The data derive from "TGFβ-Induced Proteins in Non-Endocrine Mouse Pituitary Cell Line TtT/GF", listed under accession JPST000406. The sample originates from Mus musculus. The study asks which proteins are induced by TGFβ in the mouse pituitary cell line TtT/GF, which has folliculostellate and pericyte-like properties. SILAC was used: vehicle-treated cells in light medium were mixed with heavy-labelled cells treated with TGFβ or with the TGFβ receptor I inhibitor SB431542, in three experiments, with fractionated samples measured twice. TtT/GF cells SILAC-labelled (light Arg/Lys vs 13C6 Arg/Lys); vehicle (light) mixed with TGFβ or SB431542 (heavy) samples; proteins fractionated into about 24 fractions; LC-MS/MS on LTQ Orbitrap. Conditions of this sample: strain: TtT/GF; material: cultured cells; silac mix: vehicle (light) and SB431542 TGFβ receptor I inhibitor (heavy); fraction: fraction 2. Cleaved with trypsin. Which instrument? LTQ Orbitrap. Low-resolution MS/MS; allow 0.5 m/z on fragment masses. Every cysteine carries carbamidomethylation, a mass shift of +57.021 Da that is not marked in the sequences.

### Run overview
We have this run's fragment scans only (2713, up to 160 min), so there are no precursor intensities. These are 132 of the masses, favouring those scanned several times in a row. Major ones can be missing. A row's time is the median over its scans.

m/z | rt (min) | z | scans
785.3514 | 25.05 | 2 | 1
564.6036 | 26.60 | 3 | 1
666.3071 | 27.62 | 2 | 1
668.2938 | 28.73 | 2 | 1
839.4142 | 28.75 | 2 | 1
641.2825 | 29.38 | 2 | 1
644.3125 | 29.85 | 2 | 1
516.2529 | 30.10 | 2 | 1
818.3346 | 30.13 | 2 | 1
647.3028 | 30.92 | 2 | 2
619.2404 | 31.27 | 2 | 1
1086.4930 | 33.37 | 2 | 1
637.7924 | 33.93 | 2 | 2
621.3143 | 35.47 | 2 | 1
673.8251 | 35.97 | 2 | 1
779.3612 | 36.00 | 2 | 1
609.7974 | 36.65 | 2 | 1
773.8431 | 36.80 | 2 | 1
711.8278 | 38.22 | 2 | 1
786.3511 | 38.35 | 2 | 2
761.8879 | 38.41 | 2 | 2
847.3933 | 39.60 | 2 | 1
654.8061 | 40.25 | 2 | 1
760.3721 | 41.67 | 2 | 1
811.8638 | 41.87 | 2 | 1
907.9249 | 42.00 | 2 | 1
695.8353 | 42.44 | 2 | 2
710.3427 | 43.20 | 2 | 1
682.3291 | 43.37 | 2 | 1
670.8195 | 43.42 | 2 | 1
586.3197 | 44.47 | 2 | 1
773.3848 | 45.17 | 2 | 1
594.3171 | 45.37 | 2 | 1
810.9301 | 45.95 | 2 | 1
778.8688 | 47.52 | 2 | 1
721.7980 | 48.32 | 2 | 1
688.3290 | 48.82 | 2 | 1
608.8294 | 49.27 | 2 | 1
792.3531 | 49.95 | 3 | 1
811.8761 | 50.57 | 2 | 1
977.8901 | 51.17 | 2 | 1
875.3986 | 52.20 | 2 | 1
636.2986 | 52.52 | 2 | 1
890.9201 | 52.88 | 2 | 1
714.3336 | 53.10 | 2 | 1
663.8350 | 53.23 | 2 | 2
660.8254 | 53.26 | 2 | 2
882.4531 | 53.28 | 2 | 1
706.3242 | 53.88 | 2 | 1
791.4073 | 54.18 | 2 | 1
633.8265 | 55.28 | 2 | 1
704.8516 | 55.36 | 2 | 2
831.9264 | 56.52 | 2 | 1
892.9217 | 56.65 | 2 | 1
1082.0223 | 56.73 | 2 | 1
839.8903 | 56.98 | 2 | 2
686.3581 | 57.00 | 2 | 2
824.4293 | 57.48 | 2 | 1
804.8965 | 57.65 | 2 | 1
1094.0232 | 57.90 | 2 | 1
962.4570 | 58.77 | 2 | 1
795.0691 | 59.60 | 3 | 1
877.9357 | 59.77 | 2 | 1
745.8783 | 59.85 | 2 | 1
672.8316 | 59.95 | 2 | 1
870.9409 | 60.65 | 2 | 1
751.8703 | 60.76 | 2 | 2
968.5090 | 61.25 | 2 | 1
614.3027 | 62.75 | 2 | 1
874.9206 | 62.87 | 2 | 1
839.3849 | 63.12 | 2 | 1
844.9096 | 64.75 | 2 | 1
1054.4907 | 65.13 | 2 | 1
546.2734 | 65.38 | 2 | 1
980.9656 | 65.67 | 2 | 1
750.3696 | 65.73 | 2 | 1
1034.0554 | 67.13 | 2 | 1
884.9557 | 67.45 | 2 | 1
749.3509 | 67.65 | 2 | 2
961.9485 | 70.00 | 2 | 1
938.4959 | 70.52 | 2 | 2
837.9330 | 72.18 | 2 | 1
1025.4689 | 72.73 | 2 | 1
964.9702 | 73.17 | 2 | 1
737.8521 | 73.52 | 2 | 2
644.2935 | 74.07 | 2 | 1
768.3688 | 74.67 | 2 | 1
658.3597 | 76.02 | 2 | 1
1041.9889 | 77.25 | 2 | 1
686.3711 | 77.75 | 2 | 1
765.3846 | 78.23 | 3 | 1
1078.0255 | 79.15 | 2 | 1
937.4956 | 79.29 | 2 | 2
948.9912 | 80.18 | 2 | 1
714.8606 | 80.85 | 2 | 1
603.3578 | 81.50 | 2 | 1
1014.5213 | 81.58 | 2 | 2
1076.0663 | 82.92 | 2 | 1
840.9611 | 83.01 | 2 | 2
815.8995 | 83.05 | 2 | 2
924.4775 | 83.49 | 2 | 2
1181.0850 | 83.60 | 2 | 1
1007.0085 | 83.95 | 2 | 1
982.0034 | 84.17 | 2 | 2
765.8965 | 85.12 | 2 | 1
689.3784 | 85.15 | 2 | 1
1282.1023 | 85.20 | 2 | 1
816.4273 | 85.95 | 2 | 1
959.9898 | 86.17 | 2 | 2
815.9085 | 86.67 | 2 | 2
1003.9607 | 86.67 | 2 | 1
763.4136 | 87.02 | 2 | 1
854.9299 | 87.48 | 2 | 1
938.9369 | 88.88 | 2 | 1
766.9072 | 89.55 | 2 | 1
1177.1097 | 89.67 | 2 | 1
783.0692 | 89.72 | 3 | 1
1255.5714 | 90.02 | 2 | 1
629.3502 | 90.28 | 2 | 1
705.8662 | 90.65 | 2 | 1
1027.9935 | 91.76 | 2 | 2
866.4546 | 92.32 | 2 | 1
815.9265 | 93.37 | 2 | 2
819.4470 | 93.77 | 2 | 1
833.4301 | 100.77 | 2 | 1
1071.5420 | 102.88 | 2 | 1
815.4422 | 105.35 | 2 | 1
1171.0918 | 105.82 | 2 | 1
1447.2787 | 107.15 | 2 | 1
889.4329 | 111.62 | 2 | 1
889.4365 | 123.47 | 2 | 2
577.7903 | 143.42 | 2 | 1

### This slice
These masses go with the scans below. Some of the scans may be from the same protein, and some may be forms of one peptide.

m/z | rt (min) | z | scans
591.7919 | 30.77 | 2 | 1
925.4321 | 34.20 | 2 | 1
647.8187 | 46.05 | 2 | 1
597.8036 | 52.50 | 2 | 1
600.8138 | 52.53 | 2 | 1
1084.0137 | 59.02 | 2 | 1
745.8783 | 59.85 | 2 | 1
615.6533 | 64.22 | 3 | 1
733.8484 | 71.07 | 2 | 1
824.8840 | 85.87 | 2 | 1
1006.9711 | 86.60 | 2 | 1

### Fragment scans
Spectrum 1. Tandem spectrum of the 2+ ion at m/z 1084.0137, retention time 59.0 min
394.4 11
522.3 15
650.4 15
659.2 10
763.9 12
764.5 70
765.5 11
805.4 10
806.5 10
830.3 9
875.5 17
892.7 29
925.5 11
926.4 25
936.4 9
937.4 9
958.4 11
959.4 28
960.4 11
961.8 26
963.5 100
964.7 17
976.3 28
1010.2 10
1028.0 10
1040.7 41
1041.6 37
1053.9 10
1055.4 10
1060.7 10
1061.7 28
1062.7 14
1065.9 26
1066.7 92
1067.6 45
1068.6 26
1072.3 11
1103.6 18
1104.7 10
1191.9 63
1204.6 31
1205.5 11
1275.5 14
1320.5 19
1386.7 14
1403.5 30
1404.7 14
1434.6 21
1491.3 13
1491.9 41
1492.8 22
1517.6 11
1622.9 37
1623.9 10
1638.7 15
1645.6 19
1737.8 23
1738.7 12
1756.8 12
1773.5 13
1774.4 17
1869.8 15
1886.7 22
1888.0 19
Identified fragments: 394.4 [y(3)] | 522.3 [y(4)] | 650.4 [y(5)] | 764.5 [y(6)] | 892.7 [y(7)] | 963.5 [y(8)] | 1191.9 [y(10)] | 1320.5 [y(11)] | 1434.6 [y(12)] | 1491.9 [y(13)] | 1622.9 [y(14)] | 1737.8 [y(15)] | 961.8 [y(17)++] | 976.3 [b(9)] | 1204.6 [b(11)] | 1275.5 [b(12)] | 1403.5 [b(13)] | 1517.6 [b(14)] | 1645.6 [b(15)] | 1886.7 [b(17)] | 875.5 [y(7)-NH3] | 659.2 [b(6)-NH3] | 830.3 [b(8)-NH3] | 958.4 [b(9)-H2O] | 959.4 [b(9)-NH3] | 1072.3 [b(10)-NH3] | 1386.7 [b(13)-NH3] | 1756.8 [b(16)-NH3] | 1869.8 [b(17)-NH3] | 765.5 [y(6) 13C] | 960.4 [b(9)-NH3 13C] | 964.7 [y(8) 13C] | 1205.5 [b(11) 13C] | 1492.8 [y(13) 13C] | 1623.9 [y(14) 13C] | 1738.7 [y(15) 13C]
Top candidate: NMALDMGNEIDAQNQQIQK(+6.02), 0.99
Protein: Synaptosomal-associated protein 23 (Snap23, O09044)

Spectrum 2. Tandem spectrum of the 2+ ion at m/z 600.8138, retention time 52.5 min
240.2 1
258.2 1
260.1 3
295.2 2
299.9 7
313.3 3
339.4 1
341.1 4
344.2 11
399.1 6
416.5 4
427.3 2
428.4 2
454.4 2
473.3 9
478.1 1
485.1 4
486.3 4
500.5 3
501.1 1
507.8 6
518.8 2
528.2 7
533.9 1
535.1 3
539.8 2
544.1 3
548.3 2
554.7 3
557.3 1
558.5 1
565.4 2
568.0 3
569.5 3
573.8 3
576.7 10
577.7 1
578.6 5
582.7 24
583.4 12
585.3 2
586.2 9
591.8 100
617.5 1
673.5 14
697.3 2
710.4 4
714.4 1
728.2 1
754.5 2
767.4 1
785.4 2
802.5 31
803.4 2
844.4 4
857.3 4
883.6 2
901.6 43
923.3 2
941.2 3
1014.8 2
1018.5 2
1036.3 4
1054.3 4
Identified fragments: 344.2 [y(2)] | 473.3 [y(3)] | 586.2 [y(4)] | 673.5 [y(5)] | 802.5 [y(6)] | 901.6 [y(7)] | 507.8 [y(8)++] | 299.9 [b(3)] | 399.1 [b(4)] | 528.2 [b(5)] | 857.3 [b(8)] | 710.4 [b(7)-H2O] | 591.8 [precursor-H2O++] | 803.4 [y(6) 13C]
Top candidate: DAIVESIEYR(+6.02), 0.99
Protein: Cytosolic phospholipase A2 (Pla2g4a, P47713)

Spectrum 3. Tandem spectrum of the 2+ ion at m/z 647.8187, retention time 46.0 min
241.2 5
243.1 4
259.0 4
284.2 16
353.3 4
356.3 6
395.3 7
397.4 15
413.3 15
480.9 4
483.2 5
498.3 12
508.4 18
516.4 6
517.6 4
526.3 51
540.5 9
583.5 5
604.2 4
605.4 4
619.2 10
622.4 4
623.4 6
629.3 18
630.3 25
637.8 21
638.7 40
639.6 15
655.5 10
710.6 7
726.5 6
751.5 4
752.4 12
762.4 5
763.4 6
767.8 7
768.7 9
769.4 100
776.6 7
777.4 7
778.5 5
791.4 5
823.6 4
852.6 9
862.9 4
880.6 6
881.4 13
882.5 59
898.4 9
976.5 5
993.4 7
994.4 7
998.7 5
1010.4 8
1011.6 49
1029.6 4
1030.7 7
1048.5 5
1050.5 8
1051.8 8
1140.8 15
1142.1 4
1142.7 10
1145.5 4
Identified fragments: 397.4 [y(3)] | 655.5 [y(5)] | 769.4 [y(6)] | 882.5 [y(7)] | 1011.6 [y(8)] | 1140.8 [y(9)] | 413.3 [b(4)] | 898.4 [b(8)] | 395.3 [b(4)-H2O] | 622.4 [b(6)-H2O] | 623.4 [b(6)-NH3] | 881.4 [b(8)-NH3] | 498.3 [a(5)] | 284.2 [b(3) or y(2)] | 508.4 [y(4)-H2O or b(5)-H2O] | 526.3 [y(4) or b(5)] | 752.4 [b(7)-NH3 or y(6)-NH3] | 638.7 [precursor-H2O++]
Top candidate: GPEEINEELMK(+6.02), 0.99
Protein: Cytosolic phospholipase A2 (Pla2g4a, P47713)

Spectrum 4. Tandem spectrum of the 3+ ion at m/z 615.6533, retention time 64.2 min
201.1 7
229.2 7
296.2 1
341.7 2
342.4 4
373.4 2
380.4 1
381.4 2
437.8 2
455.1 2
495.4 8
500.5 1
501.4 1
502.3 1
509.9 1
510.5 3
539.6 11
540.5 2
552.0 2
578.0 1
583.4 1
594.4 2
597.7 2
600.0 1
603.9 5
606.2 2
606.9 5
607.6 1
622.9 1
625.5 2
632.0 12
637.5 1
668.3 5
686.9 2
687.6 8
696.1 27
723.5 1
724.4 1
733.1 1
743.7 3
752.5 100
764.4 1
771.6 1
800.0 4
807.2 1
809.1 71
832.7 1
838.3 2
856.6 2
Identified fragments: 381.4 [y(3)] | 510.5 [y(4)] | 437.8 [y(7)++] | 495.4 [y(8)++] | 632.0 [y(10)++] | 696.1 [y(11)++] | 752.5 [y(12)++] | 809.1 [y(13)++] | 539.6 [y(13)+++] | 229.2 [b(2)] | 342.4 [b(3)] | 201.1 [a(2)]
Top candidate: DLILQCLDDK(+6.02)DESIR(+6.02), 0.99
Protein: AP-3 complex subunit delta-1 (Ap3d1, O54774)

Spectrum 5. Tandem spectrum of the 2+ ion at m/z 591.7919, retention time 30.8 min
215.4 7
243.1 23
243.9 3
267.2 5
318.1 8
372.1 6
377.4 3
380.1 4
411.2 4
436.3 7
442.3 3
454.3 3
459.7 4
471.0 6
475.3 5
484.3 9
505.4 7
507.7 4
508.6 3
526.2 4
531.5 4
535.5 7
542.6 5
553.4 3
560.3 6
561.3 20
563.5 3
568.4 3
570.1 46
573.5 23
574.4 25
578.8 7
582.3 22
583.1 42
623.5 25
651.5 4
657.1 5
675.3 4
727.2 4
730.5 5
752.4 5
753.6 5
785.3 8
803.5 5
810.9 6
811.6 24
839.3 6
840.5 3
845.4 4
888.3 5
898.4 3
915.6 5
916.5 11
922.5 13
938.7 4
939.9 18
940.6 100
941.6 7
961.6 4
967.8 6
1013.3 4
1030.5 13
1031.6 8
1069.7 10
Identified fragments: 267.2 [y(2)] | 623.5 [y(5)] | 811.6 [y(7)] | 940.6 [y(8)] | 1069.7 [y(9)] | 243.1 [b(2)] | 372.1 [b(3)] | 560.3 [b(5)] | 675.3 [b(6)] | 803.5 [b(7)] | 916.5 [b(8)] | 1030.5 [b(9)] | 922.5 [y(8)-H2O] | 411.2 [b(4)-H2O] | 785.3 [b(7)-H2O] | 215.4 [a(2)] | 583.1 [precursor-H2O++] | 941.6 [y(8) 13C] | 1031.6 [b(9) 13C]
Top candidate: IEEGMDQINK(+6.02), 0.99
Protein: Synaptosomal-associated protein 23 (Snap23, O09044) (or a close relative)

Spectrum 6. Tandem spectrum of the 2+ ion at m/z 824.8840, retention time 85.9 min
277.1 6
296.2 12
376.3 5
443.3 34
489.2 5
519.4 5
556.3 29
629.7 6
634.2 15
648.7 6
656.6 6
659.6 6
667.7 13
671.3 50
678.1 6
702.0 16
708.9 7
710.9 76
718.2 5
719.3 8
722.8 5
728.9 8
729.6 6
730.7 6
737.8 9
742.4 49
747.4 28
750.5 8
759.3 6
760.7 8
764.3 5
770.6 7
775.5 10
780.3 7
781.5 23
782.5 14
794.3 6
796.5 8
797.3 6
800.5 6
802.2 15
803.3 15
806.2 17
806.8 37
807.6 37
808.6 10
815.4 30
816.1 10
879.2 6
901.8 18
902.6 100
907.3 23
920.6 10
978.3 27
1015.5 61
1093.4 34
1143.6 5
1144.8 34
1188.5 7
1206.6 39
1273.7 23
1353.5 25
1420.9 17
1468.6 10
Identified fragments: 296.2 [y(2)] | 443.3 [y(3)] | 556.3 [y(4)] | 671.3 [y(5)] | 742.4 [y(6)] | 902.6 [y(7)] | 1015.5 [y(8)] | 1144.8 [y(9)] | 1273.7 [y(10)] | 1420.9 [y(11)] | 710.9 [y(11)++] | 775.5 [y(12)++] | 376.3 [b(3)] | 634.2 [b(5)] | 747.4 [b(6)] | 907.3 [b(7)] | 978.3 [b(8)] | 1093.4 [b(9)] | 1206.6 [b(10)] | 1353.5 [b(11)] | 1468.6 [b(12)] | 702.0 [y(11)-H2O++] | 1188.5 [b(10)-H2O] | 719.3 [a(6)] | 816.1 [precursor-H2O++]
Top candidate: VEFEELCADLFDR(+6.02), 0.99
Protein: Hypoxia up-regulated protein 1 (Hyou1, Q9JKR6)

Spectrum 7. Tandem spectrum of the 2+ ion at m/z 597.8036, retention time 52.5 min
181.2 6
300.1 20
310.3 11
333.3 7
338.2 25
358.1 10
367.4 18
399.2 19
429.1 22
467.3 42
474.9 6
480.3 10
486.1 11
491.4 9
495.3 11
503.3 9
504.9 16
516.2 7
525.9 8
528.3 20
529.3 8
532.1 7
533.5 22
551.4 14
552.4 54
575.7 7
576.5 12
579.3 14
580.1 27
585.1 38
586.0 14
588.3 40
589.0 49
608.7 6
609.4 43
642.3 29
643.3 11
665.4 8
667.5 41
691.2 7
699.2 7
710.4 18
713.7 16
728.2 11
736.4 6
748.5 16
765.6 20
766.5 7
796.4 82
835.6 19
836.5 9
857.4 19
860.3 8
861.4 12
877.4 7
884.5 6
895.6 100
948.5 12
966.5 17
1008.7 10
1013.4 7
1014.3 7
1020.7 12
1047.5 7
Compared with scan 2, this peptide measures about 6.02 Da lighter. The peaks in common include that scan's b(3), b(4), b(5) and b(8). Shifted by that mass: scan 2's y(2) to 338.2, y(3) to 467.3, y(4) to 580.1, y(5) to 667.5, y(6) to 796.4.
Identified fragments: 338.2 [y(2)] | 467.3 [y(3)] | 580.1 [y(4)] | 667.5 [y(5)] | 796.4 [y(6)] | 895.6 [y(7)] | 1008.7 [y(8)] | 504.9 [y(8)++] | 300.1 [b(3)] | 399.2 [b(4)] | 528.3 [b(5)] | 857.4 [b(8)] | 1020.7 [b(9)] | 877.4 [y(7)-H2O] | 710.4 [b(7)-H2O] | 589.0 [precursor-H2O++] | 529.3 [b(5) 13C]
Top candidate: DAIVESIEYR, 0.99
Protein: Cytosolic phospholipase A2 (Pla2g4a, P47713)

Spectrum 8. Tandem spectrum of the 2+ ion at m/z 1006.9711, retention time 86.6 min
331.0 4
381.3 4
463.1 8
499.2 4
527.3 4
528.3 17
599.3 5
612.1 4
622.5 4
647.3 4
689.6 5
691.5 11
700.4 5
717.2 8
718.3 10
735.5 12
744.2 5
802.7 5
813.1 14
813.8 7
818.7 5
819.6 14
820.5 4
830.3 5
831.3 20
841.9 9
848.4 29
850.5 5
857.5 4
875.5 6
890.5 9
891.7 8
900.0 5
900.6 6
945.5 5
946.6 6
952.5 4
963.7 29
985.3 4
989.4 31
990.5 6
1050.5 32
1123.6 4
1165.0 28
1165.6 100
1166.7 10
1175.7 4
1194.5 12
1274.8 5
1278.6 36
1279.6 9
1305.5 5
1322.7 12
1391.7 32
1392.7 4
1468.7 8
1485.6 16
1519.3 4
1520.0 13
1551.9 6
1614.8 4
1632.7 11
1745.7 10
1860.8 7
Identified fragments: 381.3 [y(3)] | 528.3 [y(4)] | 691.5 [y(5)] | 819.6 [y(6)] | 890.5 [y(7)] | 1050.5 [y(8)] | 1165.6 [y(9)] | 1278.6 [y(10)] | 1391.7 [y(11)] | 1520.0 [y(12)] | 841.9 [y(13)++] | 331.0 [b(3)] | 622.5 [b(5)] | 735.5 [b(6)] | 848.4 [b(7)] | 1123.6 [b(9)] | 1194.5 [b(10)] | 1322.7 [b(11)] | 1485.6 [b(12)] | 1632.7 [b(13)] | 1745.7 [b(14)] | 1860.8 [b(15)] | 717.2 [b(6)-H2O] | 718.3 [b(6)-NH3] | 830.3 [b(7)-H2O] | 831.3 [b(7)-NH3] | 945.5 [b(8)-H2O] | 946.6 [b(8)-NH3] | 1305.5 [b(11)-NH3] | 1468.7 [b(12)-NH3] | 1614.8 [b(13)-H2O] | 963.7 [y(15)++ or b(8)] | 1166.7 [y(9) 13C] | 1279.6 [y(10) 13C] | 1392.7 [y(11) 13C]
Top candidate: SNEYQLIDCAQYFLDK(+6.02), 0.99
Protein: Guanine nucleotide-binding protein G(s) subunit alpha isoforms XLas (Gnas, Q6R0H7)

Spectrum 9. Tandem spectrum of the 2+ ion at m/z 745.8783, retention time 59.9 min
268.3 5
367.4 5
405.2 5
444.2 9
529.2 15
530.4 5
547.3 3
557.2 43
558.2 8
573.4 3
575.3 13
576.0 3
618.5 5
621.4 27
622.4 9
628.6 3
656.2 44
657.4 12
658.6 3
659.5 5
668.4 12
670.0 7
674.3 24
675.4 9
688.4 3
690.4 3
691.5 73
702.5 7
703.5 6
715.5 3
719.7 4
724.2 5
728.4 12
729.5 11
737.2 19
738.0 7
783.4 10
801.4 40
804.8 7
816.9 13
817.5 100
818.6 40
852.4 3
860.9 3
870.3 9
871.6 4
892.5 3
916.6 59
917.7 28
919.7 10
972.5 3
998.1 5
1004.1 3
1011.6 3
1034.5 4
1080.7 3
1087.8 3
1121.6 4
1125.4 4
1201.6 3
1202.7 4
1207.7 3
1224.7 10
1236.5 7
Identified fragments: 621.4 [y(5)] | 817.5 [y(7)] | 916.6 [y(8)] | 1201.6 [y(11)] | 405.2 [b(3)] | 575.3 [b(5)] | 674.3 [b(6)] | 1080.7 [b(10)] | 702.5 [y(6)-H2O] | 444.2 [b(4)-H2O] | 557.2 [b(5)-H2O] | 852.4 [b(8)-H2O] | 547.3 [a(5)] | 737.2 [precursor-H2O++] | 558.2 [b(5)-H2O 13C] | 622.4 [y(5) 13C] | 675.4 [b(6) 13C] | 818.6 [y(7) 13C] | 917.7 [y(8) 13C]
Top candidate: ECDGIVPVPLEEK(+6.02), 0.99
Protein: Small ribosomal subunit protein bS6m (Mrps6, P58064)

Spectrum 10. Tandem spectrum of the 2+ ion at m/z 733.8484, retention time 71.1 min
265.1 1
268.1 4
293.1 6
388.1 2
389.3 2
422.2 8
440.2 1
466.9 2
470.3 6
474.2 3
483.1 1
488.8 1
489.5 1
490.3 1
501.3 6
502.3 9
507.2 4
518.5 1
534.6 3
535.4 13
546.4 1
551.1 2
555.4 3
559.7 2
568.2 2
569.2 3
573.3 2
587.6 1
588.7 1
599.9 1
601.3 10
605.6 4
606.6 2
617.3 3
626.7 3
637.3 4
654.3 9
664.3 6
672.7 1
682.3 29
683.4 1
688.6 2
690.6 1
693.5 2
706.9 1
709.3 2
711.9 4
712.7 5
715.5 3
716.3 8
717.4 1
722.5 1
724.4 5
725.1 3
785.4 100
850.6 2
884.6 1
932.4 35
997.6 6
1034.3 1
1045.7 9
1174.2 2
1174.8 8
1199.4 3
Identified fragments: 268.1 [y(2)] | 470.3 [y(4)] | 617.3 [y(5)] | 785.4 [y(7)] | 932.4 [y(8)] | 1045.7 [y(9)] | 1174.8 [y(10)] | 293.1 [b(2)] | 422.2 [b(3)] | 535.4 [b(4)] | 682.3 [b(5)] | 850.6 [b(7)] | 997.6 [b(8)] | 1199.4 [b(10)] | 664.3 [b(5)-H2O] | 507.2 [a(4)] | 654.3 [a(5)] | 683.4 [b(5) 13C]
Top candidate: YEELFPAFSDSR(+6.02), 0.99
Protein: Alpha-soluble NSF attachment protein (Napa, Q9DB05)

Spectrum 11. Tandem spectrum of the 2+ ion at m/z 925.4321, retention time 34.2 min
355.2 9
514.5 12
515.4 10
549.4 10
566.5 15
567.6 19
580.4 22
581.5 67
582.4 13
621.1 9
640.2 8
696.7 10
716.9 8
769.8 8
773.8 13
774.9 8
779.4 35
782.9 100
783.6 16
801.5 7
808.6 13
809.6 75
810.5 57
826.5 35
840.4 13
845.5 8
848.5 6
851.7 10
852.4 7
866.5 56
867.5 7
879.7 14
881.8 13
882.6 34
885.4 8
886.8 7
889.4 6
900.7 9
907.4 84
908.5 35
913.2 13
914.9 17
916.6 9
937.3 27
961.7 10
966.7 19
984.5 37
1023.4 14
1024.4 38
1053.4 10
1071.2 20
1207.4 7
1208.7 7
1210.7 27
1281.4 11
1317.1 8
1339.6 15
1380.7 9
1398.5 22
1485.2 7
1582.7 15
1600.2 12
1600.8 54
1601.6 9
Identified fragments: 779.4 [y(7)] | 866.5 [y(8)] | 937.3 [y(9)] | 1024.4 [y(10)] | 1210.7 [y(12)] | 1339.6 [y(13)] | 782.9 [y(15)++] | 840.4 [y(16)++] | 640.2 [b(6)] | 826.5 [b(8)] | 913.2 [b(9)] | 984.5 [b(10)] | 1071.2 [b(11)] | 1398.5 [b(14)] | 1600.8 [b(16)] | 848.5 [y(8)-H2O] | 1053.4 [b(11)-H2O] | 1380.7 [b(14)-H2O] | 1582.7 [b(16)-H2O] | 355.2 [a(4)] | 885.4 [a(9)] | 916.6 [precursor-H2O++] | 867.5 [y(8) 13C]
Top candidate: VADPQEGESASPMVSDPK(+6.02), 0.99
Protein: Tetratricopeptide repeat protein 1 (Ttc1, Q91Z38)

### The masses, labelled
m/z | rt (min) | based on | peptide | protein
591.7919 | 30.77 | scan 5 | IEEGMDQINK(+6.02) | Snap23 (or a close relative)
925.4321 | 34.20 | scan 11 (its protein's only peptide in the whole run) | VADPQEGESASPMVSDPK(+6.02) | Ttc1 (rests on one peptide)
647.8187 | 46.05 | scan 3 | GPEEINEELMK(+6.02) | Pla2g4a
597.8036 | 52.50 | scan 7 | DAIVESIEYR | Pla2g4a
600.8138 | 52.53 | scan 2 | DAIVESIEYR(+6.02) | Pla2g4a
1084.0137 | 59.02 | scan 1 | NMALDMGNEIDAQNQQIQK(+6.02) | Snap23
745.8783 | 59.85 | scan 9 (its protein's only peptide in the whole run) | ECDGIVPVPLEEK(+6.02) | Mrps6 (rests on one peptide)
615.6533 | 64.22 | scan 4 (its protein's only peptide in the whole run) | DLILQCLDDK(+6.02)DESIR(+6.02) | Ap3d1 (rests on one peptide)
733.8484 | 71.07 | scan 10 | YEELFPAFSDSR(+6.02) | Napa
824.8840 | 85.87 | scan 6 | VEFEELCADLFDR(+6.02) | Hyou1
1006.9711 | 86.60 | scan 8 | SNEYQLIDCAQYFLDK(+6.02) | Gnas

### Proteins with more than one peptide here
- Scans 1 and 5: 2 peptides of Synaptosomal-associated protein 23 (Snap23, O09044). These scans cover residues 55-64 and 167-185 of its 210 residues. 1 of the peptides could also come from a close relative.
- Scans 2, 3 and 7: 2 peptides of Cytosolic phospholipase A2 (Pla2g4a, P47713). These scans cover residues 247-257 and 709-718 of its 748 residues.